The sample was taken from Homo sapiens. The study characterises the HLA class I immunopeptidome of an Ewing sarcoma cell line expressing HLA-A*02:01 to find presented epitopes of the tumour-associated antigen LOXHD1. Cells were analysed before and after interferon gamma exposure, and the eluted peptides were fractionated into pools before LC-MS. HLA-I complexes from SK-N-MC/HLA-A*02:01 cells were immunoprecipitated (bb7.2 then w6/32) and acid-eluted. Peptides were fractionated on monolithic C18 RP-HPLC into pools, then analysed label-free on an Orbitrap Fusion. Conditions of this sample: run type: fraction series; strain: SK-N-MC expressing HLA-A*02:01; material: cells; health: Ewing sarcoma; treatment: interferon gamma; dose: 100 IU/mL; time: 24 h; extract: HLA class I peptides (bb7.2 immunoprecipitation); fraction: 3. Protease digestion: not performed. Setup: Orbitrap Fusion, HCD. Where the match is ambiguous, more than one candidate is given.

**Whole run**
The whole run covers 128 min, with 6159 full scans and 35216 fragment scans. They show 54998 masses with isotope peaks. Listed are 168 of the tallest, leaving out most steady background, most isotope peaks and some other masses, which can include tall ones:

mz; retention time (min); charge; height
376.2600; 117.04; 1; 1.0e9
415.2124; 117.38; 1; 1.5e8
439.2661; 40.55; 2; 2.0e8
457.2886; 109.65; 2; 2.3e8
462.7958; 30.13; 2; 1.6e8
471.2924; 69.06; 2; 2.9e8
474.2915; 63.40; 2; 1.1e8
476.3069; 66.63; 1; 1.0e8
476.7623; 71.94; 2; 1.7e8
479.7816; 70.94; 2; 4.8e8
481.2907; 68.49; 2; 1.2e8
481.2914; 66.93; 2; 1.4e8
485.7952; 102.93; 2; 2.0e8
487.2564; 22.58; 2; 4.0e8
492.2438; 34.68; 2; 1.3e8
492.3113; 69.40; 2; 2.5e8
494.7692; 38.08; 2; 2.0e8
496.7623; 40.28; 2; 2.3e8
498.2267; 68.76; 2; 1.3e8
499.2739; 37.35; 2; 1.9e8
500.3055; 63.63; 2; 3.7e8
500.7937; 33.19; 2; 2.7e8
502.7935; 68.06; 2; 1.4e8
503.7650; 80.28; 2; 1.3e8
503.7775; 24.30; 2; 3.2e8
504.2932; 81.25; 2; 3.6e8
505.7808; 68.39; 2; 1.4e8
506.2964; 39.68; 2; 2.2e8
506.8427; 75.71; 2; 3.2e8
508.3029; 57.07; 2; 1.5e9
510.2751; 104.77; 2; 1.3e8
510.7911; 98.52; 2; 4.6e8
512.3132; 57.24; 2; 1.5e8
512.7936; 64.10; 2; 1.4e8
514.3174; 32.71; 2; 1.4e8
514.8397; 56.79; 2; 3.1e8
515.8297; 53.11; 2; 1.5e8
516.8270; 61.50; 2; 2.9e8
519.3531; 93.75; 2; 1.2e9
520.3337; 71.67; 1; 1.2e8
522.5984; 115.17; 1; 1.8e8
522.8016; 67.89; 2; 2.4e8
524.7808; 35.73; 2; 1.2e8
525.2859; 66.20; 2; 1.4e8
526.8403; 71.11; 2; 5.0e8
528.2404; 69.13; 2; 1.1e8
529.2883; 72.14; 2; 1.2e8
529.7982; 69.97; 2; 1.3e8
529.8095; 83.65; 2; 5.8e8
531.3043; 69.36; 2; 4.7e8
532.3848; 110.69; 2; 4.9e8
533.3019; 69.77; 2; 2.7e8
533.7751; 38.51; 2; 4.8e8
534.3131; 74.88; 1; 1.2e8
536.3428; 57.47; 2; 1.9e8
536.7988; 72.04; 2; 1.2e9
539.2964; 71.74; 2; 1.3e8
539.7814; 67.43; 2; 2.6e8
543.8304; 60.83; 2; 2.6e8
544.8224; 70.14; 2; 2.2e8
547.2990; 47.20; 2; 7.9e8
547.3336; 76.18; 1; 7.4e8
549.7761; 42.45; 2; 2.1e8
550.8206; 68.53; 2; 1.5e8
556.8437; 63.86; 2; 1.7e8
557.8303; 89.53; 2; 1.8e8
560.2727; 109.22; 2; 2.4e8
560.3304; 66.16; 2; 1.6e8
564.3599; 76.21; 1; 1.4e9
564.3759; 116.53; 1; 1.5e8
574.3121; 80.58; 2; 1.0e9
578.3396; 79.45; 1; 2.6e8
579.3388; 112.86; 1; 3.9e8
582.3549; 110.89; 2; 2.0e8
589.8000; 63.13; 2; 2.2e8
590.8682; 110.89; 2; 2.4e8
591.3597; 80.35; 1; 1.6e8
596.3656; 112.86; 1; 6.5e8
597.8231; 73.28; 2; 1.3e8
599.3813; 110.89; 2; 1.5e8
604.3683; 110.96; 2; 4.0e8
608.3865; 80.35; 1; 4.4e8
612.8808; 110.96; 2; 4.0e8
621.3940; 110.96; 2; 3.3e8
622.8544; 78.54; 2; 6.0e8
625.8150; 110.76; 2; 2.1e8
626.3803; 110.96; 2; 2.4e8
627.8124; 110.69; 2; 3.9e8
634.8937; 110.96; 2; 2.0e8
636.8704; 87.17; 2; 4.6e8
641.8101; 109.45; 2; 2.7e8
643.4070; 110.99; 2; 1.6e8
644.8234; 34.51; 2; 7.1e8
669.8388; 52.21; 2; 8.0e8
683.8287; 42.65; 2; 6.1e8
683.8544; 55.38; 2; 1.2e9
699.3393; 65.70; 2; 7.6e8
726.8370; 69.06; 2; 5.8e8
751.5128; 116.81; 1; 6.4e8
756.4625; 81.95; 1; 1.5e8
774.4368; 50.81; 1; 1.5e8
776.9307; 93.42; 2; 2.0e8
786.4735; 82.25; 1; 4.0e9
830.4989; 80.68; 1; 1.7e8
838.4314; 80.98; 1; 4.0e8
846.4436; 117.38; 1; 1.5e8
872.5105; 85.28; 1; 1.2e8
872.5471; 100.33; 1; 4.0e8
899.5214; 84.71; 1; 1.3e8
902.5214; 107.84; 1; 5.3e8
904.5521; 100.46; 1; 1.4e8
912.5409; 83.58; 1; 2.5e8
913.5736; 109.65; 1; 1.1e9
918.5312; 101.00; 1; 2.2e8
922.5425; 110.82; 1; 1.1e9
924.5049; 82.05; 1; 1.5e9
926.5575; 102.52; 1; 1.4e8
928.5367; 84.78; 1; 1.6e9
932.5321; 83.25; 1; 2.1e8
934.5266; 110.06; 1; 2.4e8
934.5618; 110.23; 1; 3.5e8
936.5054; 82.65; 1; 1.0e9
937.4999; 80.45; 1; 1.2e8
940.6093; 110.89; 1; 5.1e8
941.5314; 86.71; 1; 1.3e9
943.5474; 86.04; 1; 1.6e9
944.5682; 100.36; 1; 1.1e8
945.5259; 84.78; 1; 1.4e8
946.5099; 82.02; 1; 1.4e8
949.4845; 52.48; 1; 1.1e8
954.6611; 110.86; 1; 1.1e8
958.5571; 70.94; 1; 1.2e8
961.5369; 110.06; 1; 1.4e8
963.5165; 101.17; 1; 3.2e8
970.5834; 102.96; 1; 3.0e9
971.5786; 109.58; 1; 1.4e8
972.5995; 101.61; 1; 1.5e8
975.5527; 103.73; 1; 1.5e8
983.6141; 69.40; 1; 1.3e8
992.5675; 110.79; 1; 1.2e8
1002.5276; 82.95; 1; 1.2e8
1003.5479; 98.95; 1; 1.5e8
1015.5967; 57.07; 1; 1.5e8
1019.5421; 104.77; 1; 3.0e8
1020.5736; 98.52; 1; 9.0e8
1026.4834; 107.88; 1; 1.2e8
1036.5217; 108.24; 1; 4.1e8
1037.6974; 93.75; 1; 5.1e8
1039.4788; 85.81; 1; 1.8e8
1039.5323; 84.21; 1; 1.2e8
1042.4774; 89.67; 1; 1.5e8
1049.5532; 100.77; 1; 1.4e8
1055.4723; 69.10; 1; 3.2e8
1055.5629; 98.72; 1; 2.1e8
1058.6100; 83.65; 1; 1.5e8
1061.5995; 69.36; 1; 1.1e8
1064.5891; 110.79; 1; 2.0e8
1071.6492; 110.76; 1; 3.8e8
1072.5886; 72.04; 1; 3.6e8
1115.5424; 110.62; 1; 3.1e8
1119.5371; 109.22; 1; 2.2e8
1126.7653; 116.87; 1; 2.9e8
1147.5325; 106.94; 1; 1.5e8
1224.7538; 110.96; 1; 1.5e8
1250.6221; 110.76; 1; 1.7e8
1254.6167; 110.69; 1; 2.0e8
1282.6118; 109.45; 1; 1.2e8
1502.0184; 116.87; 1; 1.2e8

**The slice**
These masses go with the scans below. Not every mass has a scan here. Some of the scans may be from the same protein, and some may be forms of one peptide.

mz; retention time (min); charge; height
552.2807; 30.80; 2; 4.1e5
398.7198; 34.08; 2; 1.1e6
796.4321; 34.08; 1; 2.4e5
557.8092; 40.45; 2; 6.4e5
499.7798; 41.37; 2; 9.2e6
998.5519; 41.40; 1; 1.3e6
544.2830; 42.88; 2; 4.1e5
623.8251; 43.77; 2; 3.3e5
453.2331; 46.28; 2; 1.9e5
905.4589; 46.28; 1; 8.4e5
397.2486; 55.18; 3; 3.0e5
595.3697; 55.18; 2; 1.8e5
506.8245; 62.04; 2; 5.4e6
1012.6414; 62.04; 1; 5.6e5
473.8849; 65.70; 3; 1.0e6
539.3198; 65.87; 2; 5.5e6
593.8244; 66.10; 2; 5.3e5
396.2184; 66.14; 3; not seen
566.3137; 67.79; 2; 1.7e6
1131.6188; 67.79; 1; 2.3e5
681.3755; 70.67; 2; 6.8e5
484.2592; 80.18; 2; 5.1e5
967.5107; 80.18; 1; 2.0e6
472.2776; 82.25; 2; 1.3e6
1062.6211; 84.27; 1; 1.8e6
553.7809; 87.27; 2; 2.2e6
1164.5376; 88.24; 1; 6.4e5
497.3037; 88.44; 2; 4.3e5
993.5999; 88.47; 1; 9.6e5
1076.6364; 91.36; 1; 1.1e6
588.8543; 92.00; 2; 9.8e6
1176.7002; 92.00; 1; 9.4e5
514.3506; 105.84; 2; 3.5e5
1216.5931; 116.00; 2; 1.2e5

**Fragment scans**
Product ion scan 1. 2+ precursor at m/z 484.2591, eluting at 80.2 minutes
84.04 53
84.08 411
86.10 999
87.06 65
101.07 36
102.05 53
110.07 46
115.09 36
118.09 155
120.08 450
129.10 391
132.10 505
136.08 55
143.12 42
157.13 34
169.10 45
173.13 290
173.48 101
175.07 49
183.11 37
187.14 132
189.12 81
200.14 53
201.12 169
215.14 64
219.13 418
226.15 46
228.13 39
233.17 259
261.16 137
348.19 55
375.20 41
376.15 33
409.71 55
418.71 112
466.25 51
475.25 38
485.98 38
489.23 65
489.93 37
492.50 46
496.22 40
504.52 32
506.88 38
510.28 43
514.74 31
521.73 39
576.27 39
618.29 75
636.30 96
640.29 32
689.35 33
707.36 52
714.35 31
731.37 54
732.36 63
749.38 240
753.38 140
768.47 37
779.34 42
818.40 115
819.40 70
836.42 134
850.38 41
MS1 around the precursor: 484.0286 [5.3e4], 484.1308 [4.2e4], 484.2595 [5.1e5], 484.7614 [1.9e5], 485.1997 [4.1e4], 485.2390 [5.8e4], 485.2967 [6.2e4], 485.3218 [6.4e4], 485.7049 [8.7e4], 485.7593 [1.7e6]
Peak identities: immonium L/I 86.10, immonium N 87.06, immonium F 120.08, y1+ 132.10, internal-SS 175.07, internal-NL-CO 200.14, y2-H2O+ 201.12, y2+ 219.13, internal-NL 228.13, a2+ 233.17, b2+ 261.16, b3+ 348.19, internal-SSSN 376.15, parent-H2O++ 475.25, b6-H2O+ 618.29, b6+ 636.30, y7-H2O+ 689.35, y7+ 707.36, b7-H2O+ 731.37, b7-NH3+ 732.36, b7+ 749.38, b8-H2O+ 818.40, b8+ 836.42
Assignment: FLSSSNLSL, probability 95%

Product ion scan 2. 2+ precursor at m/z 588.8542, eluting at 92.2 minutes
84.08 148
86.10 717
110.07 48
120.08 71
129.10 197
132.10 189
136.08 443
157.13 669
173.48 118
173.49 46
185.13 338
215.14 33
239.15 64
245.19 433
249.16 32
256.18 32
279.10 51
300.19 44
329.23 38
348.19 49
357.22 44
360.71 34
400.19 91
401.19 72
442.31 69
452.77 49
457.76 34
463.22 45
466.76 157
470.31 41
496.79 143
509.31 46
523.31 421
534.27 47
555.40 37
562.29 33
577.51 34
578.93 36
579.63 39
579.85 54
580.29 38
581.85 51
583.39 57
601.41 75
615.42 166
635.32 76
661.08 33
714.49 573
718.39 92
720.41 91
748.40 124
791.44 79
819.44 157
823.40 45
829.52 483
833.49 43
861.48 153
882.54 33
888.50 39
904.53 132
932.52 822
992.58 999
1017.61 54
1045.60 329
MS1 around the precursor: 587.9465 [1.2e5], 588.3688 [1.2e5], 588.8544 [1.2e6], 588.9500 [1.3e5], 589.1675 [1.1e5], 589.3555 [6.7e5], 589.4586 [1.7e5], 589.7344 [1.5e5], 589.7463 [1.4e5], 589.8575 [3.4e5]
Peak identities: immonium L/I 86.10, y1+ 132.10, immonium Y 136.08, a2+ 157.13, b2+ 185.13, internal-TI 215.14, y2+ 245.19, internal-VR 256.18, internal-YD 279.10, b3+ 348.19, internal-VRT 357.22, b8-H2O++ 457.76, b4+ 463.22, b8++ 466.76, internal-VRTI 470.31, y8++ 496.79, b9++ 523.31, internal-YDVR 534.27, b5+ 562.29, parent-H2O++ 579.85, y5+ 615.42, y6+ 714.49, b6+ 718.39, a7+ 791.44, b7+ 819.44, y7+ 829.52, a8+ 904.53, b8+ 932.52, y8+ 992.58, a9+ 1017.61, b9+ 1045.60
Assignment: ALYDVRTILL, probability 99%

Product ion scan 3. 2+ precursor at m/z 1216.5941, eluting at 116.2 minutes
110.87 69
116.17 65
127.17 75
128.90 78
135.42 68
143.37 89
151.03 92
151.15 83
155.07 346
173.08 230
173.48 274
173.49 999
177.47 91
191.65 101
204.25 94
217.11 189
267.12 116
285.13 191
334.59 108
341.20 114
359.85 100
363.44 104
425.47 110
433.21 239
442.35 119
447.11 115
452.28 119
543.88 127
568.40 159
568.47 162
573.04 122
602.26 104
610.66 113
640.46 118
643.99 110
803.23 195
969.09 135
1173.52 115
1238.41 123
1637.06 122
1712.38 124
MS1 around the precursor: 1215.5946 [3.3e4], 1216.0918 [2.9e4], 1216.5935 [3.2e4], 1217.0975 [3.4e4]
Peak identities: no assignments
Assignment: not identified

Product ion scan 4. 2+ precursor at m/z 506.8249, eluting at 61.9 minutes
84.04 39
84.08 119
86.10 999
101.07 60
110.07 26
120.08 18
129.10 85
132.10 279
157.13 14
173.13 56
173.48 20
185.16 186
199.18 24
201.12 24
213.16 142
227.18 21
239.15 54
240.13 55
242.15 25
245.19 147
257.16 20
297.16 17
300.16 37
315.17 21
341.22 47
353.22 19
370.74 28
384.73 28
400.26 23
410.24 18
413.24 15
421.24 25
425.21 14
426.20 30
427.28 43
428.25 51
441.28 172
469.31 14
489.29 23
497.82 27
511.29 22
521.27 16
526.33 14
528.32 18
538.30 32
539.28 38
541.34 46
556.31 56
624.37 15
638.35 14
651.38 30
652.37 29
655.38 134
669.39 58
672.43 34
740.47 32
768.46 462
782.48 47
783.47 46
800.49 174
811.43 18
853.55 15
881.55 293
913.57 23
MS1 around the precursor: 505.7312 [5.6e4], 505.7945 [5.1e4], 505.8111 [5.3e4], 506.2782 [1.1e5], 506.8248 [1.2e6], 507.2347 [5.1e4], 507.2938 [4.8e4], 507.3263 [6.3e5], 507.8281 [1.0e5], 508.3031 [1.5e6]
Peak identities: immonium E-H2O 84.04, immonium K-NH3 84.08, immonium L/I 86.10, immonium Q 101.07, y1+ 132.10, a2+ 185.16, b2+ 213.16, y2-H2O+ 227.18, internal-LQ 242.15, y2+ 245.19, internal-QK 257.16, internal-KGE-H2O 297.16, internal-GEI 300.16, internal-KGE 315.17, b3+ 341.22, b7++ 384.73, internal-GEIL 413.24, internal-KGEI 428.25, b8++ 441.28, b4+ 469.31, parent-H2O++ 497.82, b5+ 526.33, b6-NH3+ 638.35, b6+ 655.38, y6+ 672.43, a7+ 740.47, b7+ 768.46, y7-H2O+ 782.48, y7-NH3+ 783.47, y7+ 800.49, a8+ 853.55, b8+ 881.55, y8+ 913.57
Assignment: VLQKGEILL, probability 99%

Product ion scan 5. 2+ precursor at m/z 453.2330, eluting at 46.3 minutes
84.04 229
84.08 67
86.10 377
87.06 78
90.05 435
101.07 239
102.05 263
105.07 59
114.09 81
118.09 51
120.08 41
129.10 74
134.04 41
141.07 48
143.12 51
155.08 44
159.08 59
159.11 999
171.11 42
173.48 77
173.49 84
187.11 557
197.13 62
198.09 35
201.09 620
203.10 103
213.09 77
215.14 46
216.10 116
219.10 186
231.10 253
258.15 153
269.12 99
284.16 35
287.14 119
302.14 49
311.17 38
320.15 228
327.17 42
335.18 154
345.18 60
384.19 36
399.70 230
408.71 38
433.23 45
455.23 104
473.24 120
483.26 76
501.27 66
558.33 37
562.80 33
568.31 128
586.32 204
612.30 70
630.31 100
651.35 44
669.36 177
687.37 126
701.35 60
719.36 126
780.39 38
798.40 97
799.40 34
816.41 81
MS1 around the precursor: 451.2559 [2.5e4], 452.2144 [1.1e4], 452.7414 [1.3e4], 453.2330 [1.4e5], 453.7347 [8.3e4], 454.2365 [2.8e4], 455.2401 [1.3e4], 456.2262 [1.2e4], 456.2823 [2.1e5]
Peak identities: immonium E-H2O 84.04, immonium L/I 86.10, y1+ 90.05, immonium Q 101.07, immonium E 102.05, internal-AS-H2O 141.07, internal-VA-CO 143.12, internal-AS 159.08, a2+ 159.11, internal-VA 171.11, b2+ 187.11, internal-IT-H2O 197.13, internal-SQ-H2O 198.09, y2-H2O+ 201.09, internal-TE-CO 203.10, internal-TE-H2O 213.09, internal-IT 215.14, internal-SQ 216.10, y2+ 219.10, internal-TE 231.10, b3+ 258.15, internal-ASQ-H2O 269.12, internal-ASQ 287.14, y3-H2O+ 302.14, y3+ 320.15, b4-H2O+ 327.17, b4+ 345.18, y4+ 433.23, b5-H2O+ 455.23, b5+ 473.24, a6+ 558.33, b6-H2O+ 568.31, b6+ 586.32, y6-H2O+ 630.31, b7-H2O+ 669.36, b7+ 687.37, y7-H2O+ 701.35, y7+ 719.36, b8-H2O+ 798.40, b8+ 816.41
Assignment: SVASQITEA, probability 99%

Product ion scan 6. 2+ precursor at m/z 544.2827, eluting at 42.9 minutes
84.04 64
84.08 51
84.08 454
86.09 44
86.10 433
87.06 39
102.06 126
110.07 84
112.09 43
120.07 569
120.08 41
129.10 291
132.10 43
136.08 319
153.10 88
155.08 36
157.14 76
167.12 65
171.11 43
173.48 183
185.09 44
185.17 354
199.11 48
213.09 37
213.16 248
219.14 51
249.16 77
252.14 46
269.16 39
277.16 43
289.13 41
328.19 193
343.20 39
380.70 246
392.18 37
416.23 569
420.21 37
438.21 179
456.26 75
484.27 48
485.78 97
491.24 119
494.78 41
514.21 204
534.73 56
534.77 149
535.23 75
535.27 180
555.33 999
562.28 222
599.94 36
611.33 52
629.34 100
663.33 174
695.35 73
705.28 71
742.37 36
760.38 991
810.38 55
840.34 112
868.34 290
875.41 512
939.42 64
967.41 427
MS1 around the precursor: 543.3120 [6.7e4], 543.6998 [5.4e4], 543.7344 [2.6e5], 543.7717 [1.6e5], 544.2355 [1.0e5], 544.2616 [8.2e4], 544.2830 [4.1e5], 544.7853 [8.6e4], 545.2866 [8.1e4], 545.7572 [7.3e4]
Peak identities: immonium L/I 86.10, immonium N 87.06, immonium R-NH3 112.09, a2+ 185.17, b2+ 213.16, y2-NH3+ 289.13, b3+ 328.19, y7++ 380.70, y3+ 420.21, y8++ 438.21, y4+ 491.24, y5+ 562.28, internal-PTAANR 611.33, y6+ 663.33, y7-H2O+ 742.37, y7+ 760.38, y8+ 875.41
Assignment: VLDPTAANRM, probability 99%

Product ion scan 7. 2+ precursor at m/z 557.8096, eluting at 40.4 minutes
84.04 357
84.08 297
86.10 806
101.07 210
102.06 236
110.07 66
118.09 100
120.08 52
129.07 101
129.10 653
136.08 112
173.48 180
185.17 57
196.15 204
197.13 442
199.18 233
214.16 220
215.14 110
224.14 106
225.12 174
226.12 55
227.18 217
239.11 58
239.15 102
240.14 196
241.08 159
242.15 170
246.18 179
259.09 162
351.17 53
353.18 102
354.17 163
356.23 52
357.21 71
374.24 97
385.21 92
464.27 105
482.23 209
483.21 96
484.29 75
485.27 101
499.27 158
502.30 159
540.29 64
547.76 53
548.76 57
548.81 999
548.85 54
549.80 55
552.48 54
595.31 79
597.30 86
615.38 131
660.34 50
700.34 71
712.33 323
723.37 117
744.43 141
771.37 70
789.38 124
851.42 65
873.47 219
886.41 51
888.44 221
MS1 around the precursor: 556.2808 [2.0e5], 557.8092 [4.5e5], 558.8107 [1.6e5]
Peak identities: immonium E-H2O 84.04, immonium K-NH3 84.08, immonium L/I 86.10, a1+ 101.07, immonium E 102.06, y1+ 118.09, a2+ 214.16, b2-H2O+ 224.14, b2-NH3+ 225.12, internal-EE-H2O 241.08, b2+ 242.15, y2+ 246.18, internal-EE 259.09, b3-H2O+ 353.18, b3-NH3+ 354.17, y3-H2O+ 356.23, y3-NH3+ 357.21, y3+ 374.24, b4-H2O+ 482.23, b4-NH3+ 483.21, y4-H2O+ 484.29, y4-NH3+ 485.27, b8++ 499.27, y4+ 502.30, parent-H2O++ 548.81, b5-H2O+ 595.31, y5+ 615.38, b6-H2O+ 723.37, y6+ 744.43, b7-H2O+ 851.42, y7+ 873.47
Assignment: QLEEIQQKV, probability 99%

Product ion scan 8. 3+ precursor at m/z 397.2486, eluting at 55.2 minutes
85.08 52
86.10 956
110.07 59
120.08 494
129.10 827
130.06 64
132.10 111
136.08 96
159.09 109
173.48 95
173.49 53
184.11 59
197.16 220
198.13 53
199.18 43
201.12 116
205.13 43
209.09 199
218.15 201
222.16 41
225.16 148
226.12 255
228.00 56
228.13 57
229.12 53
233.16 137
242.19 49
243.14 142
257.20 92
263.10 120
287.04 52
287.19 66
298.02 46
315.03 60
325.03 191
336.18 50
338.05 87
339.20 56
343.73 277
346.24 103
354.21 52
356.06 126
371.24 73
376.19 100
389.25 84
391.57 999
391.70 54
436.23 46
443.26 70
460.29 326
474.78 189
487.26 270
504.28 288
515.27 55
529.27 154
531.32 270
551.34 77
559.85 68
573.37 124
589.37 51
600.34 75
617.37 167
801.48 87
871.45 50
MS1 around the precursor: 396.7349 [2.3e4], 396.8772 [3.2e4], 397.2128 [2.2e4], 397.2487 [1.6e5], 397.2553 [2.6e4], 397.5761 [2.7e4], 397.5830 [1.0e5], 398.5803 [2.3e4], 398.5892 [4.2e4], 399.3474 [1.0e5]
Peak identities: immonium L/I 86.10, immonium F 120.08, y2-NH3+ 201.12, y2+ 218.15, b2-NH3+ 225.16, internal-LN 228.13, internal-DL 229.12, b2+ 242.19, internal-NK 243.14, internal-KK 257.20, internal-FD 263.10, y5++ 287.19, y6++ 343.73, y3+ 346.24, b3-H2O+ 371.24, internal-LFD 376.19, b3+ 389.25, parent-NH3+++ 391.57, y4-NH3+ 443.26, y4+ 460.29, y8++ 474.78, b4-NH3+ 487.26, b4+ 504.28, y9++ 531.32, y5+ 573.37, a5+ 589.37, b5-NH3+ 600.34, b5+ 617.37, y7+ 801.48
Assignment: KLFDLLNKKA, probability 99%

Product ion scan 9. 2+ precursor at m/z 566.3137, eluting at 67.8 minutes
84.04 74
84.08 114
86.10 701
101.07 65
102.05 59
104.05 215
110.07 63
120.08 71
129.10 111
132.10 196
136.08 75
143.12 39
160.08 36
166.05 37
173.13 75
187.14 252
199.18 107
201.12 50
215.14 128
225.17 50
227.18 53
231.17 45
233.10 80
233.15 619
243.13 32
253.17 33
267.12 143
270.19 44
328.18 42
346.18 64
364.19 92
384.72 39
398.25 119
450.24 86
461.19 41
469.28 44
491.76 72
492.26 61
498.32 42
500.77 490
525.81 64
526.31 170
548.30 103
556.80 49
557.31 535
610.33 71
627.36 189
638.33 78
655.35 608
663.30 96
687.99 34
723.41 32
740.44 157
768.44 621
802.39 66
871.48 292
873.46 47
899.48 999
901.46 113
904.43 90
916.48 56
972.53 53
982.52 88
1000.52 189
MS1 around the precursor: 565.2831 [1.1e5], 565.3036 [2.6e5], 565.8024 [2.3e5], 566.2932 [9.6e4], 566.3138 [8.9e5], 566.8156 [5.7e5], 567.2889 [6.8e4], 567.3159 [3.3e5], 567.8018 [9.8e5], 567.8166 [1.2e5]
Peak identities: immonium E-H2O 84.04, immonium L/I 86.10, immonium Q 101.07, immonium E 102.05, immonium M 104.05, y1+ 132.10, y2-H2O+ 215.14, internal-MT 233.10, y2+ 233.15, internal-EL 243.13, b2-NH3+ 253.17, b2+ 270.19, b5++ 328.18, y3-H2O+ 346.18, y3+ 364.19, b6++ 384.72, b3+ 398.25, b7++ 450.24, b8-H2O++ 491.76, b8-NH3++ 492.26, a4+ 498.32, b8++ 500.77, b4+ 526.31, parent-H2O++ 557.31, a5+ 627.36, b5-NH3+ 638.33, b5+ 655.35, a6+ 740.44, b6+ 768.44, a7+ 871.48, b7+ 899.48, a8+ 972.53, b8-H2O+ 982.52, b8+ 1000.52
Assignment: RLQQELMTL, probability 99%

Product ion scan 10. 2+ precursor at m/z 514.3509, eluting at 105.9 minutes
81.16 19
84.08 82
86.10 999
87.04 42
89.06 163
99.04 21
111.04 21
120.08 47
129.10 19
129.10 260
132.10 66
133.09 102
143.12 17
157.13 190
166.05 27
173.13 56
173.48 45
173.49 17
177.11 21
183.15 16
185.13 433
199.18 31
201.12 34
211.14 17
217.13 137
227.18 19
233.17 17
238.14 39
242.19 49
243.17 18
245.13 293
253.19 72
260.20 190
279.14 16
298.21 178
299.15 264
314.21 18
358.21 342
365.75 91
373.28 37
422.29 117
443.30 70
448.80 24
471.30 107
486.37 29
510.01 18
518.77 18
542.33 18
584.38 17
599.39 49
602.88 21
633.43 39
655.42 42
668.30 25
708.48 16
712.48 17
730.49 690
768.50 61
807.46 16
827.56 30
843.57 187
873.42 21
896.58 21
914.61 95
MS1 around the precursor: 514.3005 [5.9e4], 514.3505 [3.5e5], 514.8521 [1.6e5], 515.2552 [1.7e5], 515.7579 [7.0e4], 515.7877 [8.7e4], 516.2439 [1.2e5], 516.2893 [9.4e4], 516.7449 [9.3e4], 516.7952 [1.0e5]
Peak identities: immonium K-NH3 84.08, immonium L/I 86.10, immonium F 120.08, y1+ 132.10, a2+ 157.13, internal-IP-CO 183.15, b2+ 185.13, internal-LI-CO 199.18, internal-IP 211.14, internal-PF-CO 217.13, internal-LI 227.18, y2-H2O+ 242.19, y2-NH3+ 243.17, internal-PF 245.13, y2+ 260.20, b3+ 298.21, internal-IPF 358.21, y6++ 365.75, y3+ 373.28, y7++ 422.29, b8++ 448.80, internal-IPFL 471.30, y4+ 486.37, b5+ 542.33, internal-PFLIK 599.39, y5+ 633.43, b6+ 655.42, y6+ 730.49, b7+ 768.50, y7+ 843.57, y8+ 914.61
Assignment: IAIPFLIKL, probability 99%

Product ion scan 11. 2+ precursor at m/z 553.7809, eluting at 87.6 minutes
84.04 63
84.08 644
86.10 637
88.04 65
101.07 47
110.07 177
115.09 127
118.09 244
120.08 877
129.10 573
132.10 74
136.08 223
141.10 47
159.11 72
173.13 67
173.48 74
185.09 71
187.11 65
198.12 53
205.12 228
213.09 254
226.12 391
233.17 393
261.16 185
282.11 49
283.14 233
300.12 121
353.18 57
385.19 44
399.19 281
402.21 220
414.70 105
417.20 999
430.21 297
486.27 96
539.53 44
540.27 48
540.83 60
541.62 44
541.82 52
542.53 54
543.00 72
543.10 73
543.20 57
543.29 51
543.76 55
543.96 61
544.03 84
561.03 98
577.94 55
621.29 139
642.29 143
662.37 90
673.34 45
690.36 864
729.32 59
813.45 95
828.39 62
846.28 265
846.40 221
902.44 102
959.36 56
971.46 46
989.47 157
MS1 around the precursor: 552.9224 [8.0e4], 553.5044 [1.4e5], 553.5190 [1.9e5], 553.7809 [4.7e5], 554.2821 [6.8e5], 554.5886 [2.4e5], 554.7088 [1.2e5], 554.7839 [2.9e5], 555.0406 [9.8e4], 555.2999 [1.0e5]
Peak identities: immonium Q-NH3 84.04, immonium L/I 86.10, immonium D 88.04, immonium Q 101.07, y1+ 118.09, immonium F 120.08, internal-PD-CO 185.09, y2-H2O+ 187.11, internal-PQ-CO 198.12, y2+ 205.12, internal-PD 213.09, internal-PQ 226.12, a2+ 233.17, b2+ 261.16, internal-PDS-H2O 282.11, internal-PQG 283.14, internal-PDS 300.12, y4-H2O+ 399.19, y4+ 417.20, internal-PQGF 430.21, b4+ 486.27, b5+ 543.29, y6+ 621.29, internal-PQGFPD 642.29, a6+ 662.37, b6-NH3+ 673.34, b6+ 690.36, y8-H2O+ 828.39, y8+ 846.40, b8+ 902.44, b9-H2O+ 971.46, b9+ 989.47
Assignment: FLPQGFPDSV, probability 99%

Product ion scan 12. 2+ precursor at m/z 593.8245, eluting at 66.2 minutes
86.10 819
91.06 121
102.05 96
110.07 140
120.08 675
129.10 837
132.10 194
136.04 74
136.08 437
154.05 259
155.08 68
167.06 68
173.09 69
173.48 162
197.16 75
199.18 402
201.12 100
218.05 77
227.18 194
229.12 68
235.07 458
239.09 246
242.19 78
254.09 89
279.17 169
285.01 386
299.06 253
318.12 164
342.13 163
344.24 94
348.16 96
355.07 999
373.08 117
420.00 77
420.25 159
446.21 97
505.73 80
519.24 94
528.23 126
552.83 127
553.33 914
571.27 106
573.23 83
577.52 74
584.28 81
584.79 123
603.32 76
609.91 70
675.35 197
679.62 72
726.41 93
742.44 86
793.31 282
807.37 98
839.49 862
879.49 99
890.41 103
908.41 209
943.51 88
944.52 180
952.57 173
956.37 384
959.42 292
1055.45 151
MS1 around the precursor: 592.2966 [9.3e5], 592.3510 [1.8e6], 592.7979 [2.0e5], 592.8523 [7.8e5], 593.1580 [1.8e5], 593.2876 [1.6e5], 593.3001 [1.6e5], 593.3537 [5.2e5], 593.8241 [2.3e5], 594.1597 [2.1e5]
Peak identities: immonium L/I 86.10, immonium H 110.07, immonium F 120.08, y1+ 132.10, b2+ 235.07, b3+ 348.16, y7++ 420.25, y6+ 742.44, y7+ 839.49, y8+ 952.57
Assignment: SM(ox)LPGFLHRL, probability 90%

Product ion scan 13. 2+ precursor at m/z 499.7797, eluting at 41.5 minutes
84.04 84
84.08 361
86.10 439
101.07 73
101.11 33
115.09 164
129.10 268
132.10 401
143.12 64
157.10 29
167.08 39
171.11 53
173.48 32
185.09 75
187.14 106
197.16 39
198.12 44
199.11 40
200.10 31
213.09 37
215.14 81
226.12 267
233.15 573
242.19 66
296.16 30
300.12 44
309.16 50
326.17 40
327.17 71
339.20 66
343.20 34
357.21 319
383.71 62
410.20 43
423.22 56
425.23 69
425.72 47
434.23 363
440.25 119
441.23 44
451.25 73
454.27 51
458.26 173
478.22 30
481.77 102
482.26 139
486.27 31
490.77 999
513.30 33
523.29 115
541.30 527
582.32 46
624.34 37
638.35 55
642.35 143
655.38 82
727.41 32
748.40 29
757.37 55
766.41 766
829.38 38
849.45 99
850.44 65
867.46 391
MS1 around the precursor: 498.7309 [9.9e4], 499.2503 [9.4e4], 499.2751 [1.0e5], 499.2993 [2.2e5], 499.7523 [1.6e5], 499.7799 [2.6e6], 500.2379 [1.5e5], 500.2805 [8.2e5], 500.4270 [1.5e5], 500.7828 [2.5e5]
Peak identities: immonium Q-NH3 84.04, immonium K-NH3 84.08, immonium L/I 86.10, immonium Q 101.07, a1+ 101.11, y1+ 132.10, internal-PS-CO 157.10, internal-PS-H2O 167.08, internal-PS 185.09, internal-PQ-CO 198.12, internal-DP 213.09, y2-H2O+ 215.14, internal-PQ 226.12, y2+ 233.15, b2+ 242.19, internal-DPS 300.12, internal-PQT-H2O 309.16, internal-LDP 326.17, internal-PQT 327.17, b3-H2O+ 339.20, y3-H2O+ 343.20, b3+ 357.21, b7++ 383.71, internal-PSPQ 410.20, b8-H2O++ 425.23, b8-NH3++ 425.72, b8++ 434.23, y4-H2O+ 440.25, y4-NH3+ 441.23, b4+ 454.27, y4+ 458.26, parent-H2O++ 490.77, a5+ 513.30, b5-H2O+ 523.29, b5+ 541.30, y6-H2O+ 624.34, b6+ 638.35, y6+ 642.35, b7-H2O+ 748.40, y7+ 757.37, b7+ 766.41, b8-H2O+ 849.45, b8-NH3+ 850.44, b8+ 867.46
Assignment: KLDPSPQTI, probability 99%

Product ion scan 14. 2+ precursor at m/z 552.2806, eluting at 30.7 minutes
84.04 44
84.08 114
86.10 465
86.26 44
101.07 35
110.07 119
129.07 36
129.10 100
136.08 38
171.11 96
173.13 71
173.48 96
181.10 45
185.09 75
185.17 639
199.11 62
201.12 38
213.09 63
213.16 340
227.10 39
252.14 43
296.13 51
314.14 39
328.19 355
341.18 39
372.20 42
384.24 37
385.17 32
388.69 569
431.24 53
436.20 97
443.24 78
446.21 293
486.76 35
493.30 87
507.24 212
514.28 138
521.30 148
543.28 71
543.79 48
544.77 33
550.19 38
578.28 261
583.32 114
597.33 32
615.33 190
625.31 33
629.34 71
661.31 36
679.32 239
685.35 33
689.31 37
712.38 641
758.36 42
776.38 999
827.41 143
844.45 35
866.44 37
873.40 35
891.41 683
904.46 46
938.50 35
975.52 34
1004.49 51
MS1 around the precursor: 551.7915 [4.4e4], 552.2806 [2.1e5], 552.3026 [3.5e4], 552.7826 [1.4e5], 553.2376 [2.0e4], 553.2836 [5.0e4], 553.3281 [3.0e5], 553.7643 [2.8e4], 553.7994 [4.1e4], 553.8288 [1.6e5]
Relative to scan 6, this peptide measures about 16.00 Da heavier. Shared peaks include that scan's b2+ and b3+. Shifted by that mass: that scan's y3+ to 436.20, y4+ to 507.24, y5+ to 578.28, y6+ to 679.32, y7+ to 776.38.
Peak identities: immonium L/I 86.10, internal-PT-CO 171.11, internal-PT-H2O 181.10, internal-DP-CO 185.09, a2+ 185.17, internal-PT 199.11, internal-DP 213.09, b2+ 213.16, internal-DPT-H2O 296.13, internal-DPT 314.14, b3+ 328.19, internal-PTAA 341.18, y3-CH4SO+ 372.20, internal-DPTA 385.17, y7++ 388.69, y3+ 436.20, y4-CH4SO+ 443.24, y8++ 446.21, y4+ 507.24, y5-CH4SO+ 514.28, parent-H2O++ 543.28, y5+ 578.28, b6+ 597.33, y6-CH4SO+ 615.33, y6-H2O+ 661.31, y6+ 679.32, y7-CH4SO+ 712.38, y7-H2O+ 758.36, y7+ 776.38, y8-CH4SO+ 827.41, y8-H2O+ 873.40, y8+ 891.41, b9+ 938.50, y9+ 1004.49
Assignment: VLDPTAANRM(ox), probability 99%

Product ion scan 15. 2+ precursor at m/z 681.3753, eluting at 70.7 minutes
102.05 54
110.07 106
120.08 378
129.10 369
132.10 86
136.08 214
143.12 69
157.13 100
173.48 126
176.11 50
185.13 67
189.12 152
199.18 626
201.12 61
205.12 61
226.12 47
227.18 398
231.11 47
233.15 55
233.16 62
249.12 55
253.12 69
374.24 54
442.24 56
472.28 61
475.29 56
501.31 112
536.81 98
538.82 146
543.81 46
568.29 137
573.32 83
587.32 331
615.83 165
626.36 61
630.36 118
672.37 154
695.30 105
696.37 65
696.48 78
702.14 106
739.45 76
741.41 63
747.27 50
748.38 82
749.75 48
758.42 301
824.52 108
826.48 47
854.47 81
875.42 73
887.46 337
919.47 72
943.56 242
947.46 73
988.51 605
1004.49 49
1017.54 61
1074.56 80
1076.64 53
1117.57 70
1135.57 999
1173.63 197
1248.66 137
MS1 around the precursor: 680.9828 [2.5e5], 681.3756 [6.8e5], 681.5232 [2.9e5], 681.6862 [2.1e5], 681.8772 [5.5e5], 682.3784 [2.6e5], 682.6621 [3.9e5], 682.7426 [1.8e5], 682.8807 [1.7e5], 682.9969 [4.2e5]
Peak identities: immonium E 102.05, immonium F 120.08, y1+ 132.10, y2+ 189.12, a2+ 199.18, b2+ 227.18, internal-FT-H2O 231.11, internal-FT 249.12, b3+ 374.24, internal-ERGV 442.24, b4+ 475.29, y5+ 501.31, y10++ 568.29, b10++ 587.32, b11++ 615.83, y6+ 630.36, parent-H2O++ 672.37, y7+ 758.42, y8+ 887.46, y9+ 988.51, b8+ 1017.54, b9+ 1074.56, y10-H2O+ 1117.57, y10+ 1135.57, b10+ 1173.63, y11+ 1248.66
Assignment: ILFTEQERGVGI, probability 99%

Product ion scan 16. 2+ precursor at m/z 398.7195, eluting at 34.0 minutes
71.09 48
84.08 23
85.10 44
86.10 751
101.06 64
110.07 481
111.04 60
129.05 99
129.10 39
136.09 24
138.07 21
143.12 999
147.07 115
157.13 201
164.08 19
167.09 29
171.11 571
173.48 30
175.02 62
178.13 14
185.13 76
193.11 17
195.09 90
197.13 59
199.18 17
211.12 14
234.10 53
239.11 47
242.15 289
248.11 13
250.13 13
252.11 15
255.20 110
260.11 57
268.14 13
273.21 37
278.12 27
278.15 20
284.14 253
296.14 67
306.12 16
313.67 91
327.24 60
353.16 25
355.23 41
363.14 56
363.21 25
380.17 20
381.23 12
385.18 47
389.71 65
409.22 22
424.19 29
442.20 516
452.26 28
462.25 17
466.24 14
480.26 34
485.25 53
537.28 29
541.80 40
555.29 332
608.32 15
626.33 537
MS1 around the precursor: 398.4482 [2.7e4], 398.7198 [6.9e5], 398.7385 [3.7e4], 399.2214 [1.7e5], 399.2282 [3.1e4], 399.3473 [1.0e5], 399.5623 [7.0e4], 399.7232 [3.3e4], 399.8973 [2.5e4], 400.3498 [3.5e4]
Peak identities: immonium L/I 86.10, immonium H 110.07, a2+ 143.12, internal-LA-CO 157.13, internal-HG-CO 167.09, b2+ 171.11, internal-LA 185.13, internal-HG 195.09, internal-TH-CO 211.12, internal-TH 239.11, b3+ 242.15, internal-GTH-H2O 278.12, y6++ 278.15, y3+ 284.14, internal-GTH 296.14, y7++ 313.67, a4+ 327.24, internal-GTHG 353.16, b4+ 355.23, y4+ 385.18, parent-H2O++ 389.71, internal-IGTH 409.22, y5-H2O+ 424.19, y5+ 442.20, y6-H2O+ 537.28, y6+ 555.29, y7-H2O+ 608.32, y7+ 626.33
Assignment: GLAIGTHGA, probability 99%

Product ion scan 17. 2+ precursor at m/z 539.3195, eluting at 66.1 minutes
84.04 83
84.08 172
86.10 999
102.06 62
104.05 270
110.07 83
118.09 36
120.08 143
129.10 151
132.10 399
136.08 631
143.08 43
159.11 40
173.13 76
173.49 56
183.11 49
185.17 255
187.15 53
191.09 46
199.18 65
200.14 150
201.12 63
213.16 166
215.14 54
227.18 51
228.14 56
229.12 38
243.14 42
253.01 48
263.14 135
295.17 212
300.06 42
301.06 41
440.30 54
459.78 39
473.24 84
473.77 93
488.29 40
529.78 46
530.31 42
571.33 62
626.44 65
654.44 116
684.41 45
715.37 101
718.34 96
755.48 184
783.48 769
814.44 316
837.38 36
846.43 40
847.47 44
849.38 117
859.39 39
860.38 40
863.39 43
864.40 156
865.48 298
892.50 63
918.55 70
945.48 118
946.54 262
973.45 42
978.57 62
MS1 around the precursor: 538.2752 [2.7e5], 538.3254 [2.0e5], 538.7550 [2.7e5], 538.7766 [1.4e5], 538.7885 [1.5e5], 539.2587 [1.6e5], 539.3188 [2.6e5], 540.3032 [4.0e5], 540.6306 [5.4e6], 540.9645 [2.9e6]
Peak identities: immonium E-H2O 84.04, immonium L/I 86.10, immonium E 102.06, y1+ 132.10, immonium Y 136.08, a2+ 185.17, internal-TI-CO 187.15, b2+ 213.16, internal-TI 215.14, internal-IE 243.14, y2+ 295.17, b4+ 440.30, b8++ 473.77, parent-H2O++ 530.31, a6+ 626.44, b6+ 654.44, a7+ 755.48, b7+ 783.48, y7-H2O+ 847.47, y7+ 865.48, a8+ 918.55, b8+ 946.54, y8+ 978.57
Assignment: VLARTIEYL, probability 70%; alternatively VLSDRLVYL, probability 25%
Another sequence also explains some of the peaks.

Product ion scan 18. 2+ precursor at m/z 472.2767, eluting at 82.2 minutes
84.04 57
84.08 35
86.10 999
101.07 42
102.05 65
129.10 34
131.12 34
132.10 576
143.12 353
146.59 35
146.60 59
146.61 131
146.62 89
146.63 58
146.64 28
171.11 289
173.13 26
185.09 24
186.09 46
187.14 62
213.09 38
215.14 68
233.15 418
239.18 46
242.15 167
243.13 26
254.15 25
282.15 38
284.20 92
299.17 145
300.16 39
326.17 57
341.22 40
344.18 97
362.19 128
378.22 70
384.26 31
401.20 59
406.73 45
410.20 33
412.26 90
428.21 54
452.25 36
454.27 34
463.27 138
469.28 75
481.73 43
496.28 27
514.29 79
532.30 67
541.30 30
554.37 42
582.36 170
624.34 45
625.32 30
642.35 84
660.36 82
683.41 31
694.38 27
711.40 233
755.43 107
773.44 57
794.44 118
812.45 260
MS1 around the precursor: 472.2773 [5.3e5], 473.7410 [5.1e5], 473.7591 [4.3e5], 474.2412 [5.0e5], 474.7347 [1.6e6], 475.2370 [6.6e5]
Peak identities: immonium E-H2O 84.04, immonium L/I 86.10, immonium Q 101.07, immonium E 102.05, y1+ 132.10, a2+ 143.12, b2+ 171.11, internal-QG 186.09, y2-H2O+ 215.14, y2+ 233.15, internal-IQ 242.15, internal-LE 243.13, internal-GLE-H2O 282.15, b3+ 284.20, internal-IQG 299.17, internal-GLE 300.16, internal-VIQ 341.22, y3-H2O+ 344.18, y3+ 362.19, a4+ 384.26, internal-GLET 401.20, b4+ 412.26, internal-QGLE 428.21, b5-NH3+ 452.25, parent-H2O++ 463.27, b5+ 469.28, y5-H2O+ 514.29, y5+ 532.30, a6+ 554.37, b6+ 582.36, y6-H2O+ 642.35, y6+ 660.36, a7+ 683.41, b7-NH3+ 694.38, b7+ 711.40, y7-H2O+ 755.43, y7+ 773.44, b8-H2O+ 794.44, b8+ 812.45
Assignment: AVIQGLETL, probability 99%

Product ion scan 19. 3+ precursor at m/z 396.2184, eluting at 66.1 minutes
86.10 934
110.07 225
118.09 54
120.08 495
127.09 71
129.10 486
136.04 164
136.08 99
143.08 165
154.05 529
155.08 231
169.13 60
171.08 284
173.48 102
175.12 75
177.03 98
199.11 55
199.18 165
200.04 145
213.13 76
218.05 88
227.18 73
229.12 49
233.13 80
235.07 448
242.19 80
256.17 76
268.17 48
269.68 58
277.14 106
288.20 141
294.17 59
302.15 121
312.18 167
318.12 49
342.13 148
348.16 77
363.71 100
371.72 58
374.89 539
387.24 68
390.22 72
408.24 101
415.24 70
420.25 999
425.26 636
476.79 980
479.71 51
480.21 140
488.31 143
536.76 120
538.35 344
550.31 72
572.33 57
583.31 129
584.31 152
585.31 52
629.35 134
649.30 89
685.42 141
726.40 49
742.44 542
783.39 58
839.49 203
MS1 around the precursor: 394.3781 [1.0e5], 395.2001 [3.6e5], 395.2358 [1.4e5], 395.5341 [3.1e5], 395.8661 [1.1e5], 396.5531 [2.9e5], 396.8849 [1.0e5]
The same neutral mass as scan 12, in a different charge state and at about the same time. Shared peaks include that scan's b2+, b3+, y6+, y7+ and y7++.
Peak identities: immonium L/I 86.10, immonium H 110.07, immonium F 120.08, internal-PG-CO 127.09, internal-PG 155.08, b2-CH4SO+ 171.08, y3++ 213.13, b2+ 235.07, internal-LPG 268.17, y4++ 269.68, y2+ 288.20, internal-HR 294.17, internal-PGF 302.15, b3+ 348.16, y6++ 371.72, parent-CH4SO+++ 374.89, parent-H2O+++ 390.22, y3-NH3+ 408.24, internal-LPGF 415.24, y7++ 420.25, y3+ 425.26, y8++ 476.79, y4+ 538.35, y9++ 550.31, b6-CH4SO+ 585.31, b6+ 649.30, y5+ 685.42, y6+ 742.44, y7+ 839.49
Assignment: SM(ox)LPGFLHRL, probability 99%

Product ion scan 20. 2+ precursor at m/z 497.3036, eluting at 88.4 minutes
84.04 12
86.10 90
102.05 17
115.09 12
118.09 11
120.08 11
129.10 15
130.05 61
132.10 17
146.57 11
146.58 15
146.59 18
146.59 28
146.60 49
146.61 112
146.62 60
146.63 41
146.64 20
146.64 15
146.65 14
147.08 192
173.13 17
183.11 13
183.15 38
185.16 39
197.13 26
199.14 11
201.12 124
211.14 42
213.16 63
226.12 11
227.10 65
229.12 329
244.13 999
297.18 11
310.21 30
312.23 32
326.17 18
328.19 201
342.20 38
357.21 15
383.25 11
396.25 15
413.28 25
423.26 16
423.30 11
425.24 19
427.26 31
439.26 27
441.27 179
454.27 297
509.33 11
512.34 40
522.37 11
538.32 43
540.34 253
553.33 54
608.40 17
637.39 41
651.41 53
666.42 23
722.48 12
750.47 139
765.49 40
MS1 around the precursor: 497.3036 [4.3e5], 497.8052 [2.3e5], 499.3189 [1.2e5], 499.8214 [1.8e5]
Peak identities: immonium E-H2O 84.04, immonium L/I 86.10, immonium E 102.05, y1-NH3+ 130.05, y1+ 147.08, internal-PL-CO 183.15, internal-VL-CO 185.16, internal-VP 197.13, a2+ 201.12, internal-PL 211.14, internal-VL 213.16, y2-H2O+ 226.12, y2-NH3+ 227.10, b2+ 229.12, y2+ 244.13, internal-LVP 310.21, internal-VLV 312.23, b3+ 328.19, internal-EVL 342.20, y3+ 357.21, a4+ 413.28, b4-H2O+ 423.26, internal-LVPL 423.30, b4+ 441.27, y4+ 454.27, a5+ 512.34, b5+ 540.34, y5+ 553.33, b6+ 637.39, y6+ 666.42, a7+ 722.48, b7+ 750.47, y7+ 765.49
Assignment: VEVLVPLPQ, probability 85%; alternatively VEVIVPLPQ, probability 15%
Mass alone cannot separate the I and L versions.

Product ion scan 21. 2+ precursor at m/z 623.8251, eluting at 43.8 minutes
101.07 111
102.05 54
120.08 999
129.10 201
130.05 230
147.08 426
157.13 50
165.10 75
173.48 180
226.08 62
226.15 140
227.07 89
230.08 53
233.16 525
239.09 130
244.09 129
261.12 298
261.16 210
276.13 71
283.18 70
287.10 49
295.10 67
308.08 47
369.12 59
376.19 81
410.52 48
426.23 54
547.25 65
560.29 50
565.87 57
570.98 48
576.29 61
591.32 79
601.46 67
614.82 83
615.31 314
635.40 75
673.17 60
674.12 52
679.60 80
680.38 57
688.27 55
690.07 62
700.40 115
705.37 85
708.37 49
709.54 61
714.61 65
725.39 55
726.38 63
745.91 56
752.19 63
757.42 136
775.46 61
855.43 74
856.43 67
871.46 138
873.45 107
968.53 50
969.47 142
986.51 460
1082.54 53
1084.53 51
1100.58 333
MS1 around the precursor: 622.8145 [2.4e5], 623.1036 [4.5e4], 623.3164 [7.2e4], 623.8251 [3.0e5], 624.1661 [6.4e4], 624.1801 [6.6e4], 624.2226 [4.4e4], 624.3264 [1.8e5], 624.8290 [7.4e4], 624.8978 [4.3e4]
Peak identities: immonium Q 101.07, immonium F 120.08, y1-NH3+ 130.05, y1+ 147.08, internal-PK 226.15, internal-DN 230.08, a2+ 233.16, y2-NH3+ 244.09, y2+ 261.12, b2+ 261.16, internal-GPK 283.18, internal-DNG 287.10, b3+ 376.19, b5+ 547.25, parent-H2O++ 614.82, parent-NH3++ 615.31, y6+ 700.40, y7+ 757.42, b8-H2O+ 855.43, b8-NH3+ 856.43, y8+ 871.46, b8+ 873.45, b9-H2O+ 968.53, y9-NH3+ 969.47, y10-NH3+ 1082.54, b10+ 1100.58
Assignment: FLDNGPKTINQ, probability 99%

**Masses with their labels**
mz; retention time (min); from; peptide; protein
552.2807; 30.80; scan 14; VLDPTAANRM(ox); RUSF1
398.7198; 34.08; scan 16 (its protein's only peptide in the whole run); GLAIGTHGA; FMR1 (or a close relative) (rests on one peptide)
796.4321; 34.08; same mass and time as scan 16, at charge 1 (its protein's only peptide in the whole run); GLAIGTHGA; FMR1 (or a close relative) (rests on one peptide)
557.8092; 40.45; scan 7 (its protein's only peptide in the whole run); QLEEIQQKV; SESTD1 (rests on one peptide)
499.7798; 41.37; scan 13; KLDPSPQTI; EIF4G2
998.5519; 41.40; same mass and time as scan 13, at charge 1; KLDPSPQTI; EIF4G2
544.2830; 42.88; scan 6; VLDPTAANRM; RUSF1
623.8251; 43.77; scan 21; FLDNGPKTINQ; EIF4G2
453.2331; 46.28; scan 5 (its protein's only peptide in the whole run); SVASQITEA; CNOT11 (rests on one peptide)
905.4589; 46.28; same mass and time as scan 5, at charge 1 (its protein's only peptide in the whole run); SVASQITEA; CNOT11 (rests on one peptide)
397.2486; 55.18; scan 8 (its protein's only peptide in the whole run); KLFDLLNKKA; KIF2C (rests on one peptide)
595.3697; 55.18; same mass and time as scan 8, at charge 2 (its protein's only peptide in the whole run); KLFDLLNKKA; KIF2C (rests on one peptide)
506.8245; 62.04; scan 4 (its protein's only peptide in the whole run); VLQKGEILL; CEP68 (rests on one peptide)
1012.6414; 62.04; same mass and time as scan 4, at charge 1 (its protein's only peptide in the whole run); VLQKGEILL; CEP68 (rests on one peptide)
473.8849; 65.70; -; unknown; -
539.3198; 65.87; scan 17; VLARTIEYL (uncertain); SH3GL1, if the peptide is right
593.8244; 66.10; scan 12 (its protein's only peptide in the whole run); SM(ox)LPGFLHRL; ACTR10 (rests on one peptide)
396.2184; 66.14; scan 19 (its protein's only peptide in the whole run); SM(ox)LPGFLHRL; ACTR10 (rests on one peptide)
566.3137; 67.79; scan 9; RLQQELMTL; UBE2C
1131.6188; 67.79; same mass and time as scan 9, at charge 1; RLQQELMTL; UBE2C
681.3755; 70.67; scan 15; ILFTEQERGVGI; EFTUD2
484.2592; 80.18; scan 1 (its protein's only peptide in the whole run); FLSSSNLSL; POMP (rests on one peptide)
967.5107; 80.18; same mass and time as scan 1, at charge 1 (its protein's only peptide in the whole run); FLSSSNLSL; POMP (rests on one peptide)
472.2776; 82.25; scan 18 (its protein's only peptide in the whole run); AVIQGLETL; KLC2 (rests on one peptide)
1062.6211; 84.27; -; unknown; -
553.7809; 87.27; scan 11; FLPQGFPDSV; RUSF1
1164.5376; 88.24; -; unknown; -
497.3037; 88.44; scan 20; VEVLVPLPQ; SH3GL1 (or a close relative)
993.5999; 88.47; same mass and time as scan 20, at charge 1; VEVLVPLPQ; SH3GL1 (or a close relative)
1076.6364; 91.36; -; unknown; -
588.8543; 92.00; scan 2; ALYDVRTILL; UBE2C
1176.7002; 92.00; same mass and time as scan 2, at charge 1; ALYDVRTILL; UBE2C
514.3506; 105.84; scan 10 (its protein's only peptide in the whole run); IAIPFLIKL; ABHD12 (rests on one peptide)
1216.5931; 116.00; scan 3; unknown; -

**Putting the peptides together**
- Scans 2 and 9: 2 peptides of Ubiquitin-conjugating enzyme E2 C (UBE2C, O00762). These scans cover residues 34-42 and 124-133 of its 179 residues.
- Scans 6, 11 and 14: 2 peptides of RUS family member 1 (RUSF1, Q96GQ5). These scans cover residues 77-86 and 305-314 of its 468 residues.
- Scans 13 and 21: 2 peptides of Eukaryotic translation initiation factor 4 gamma 2 (EIF4G2, P78344). These scans cover residues 315-325 and 742-750 of its 907 residues.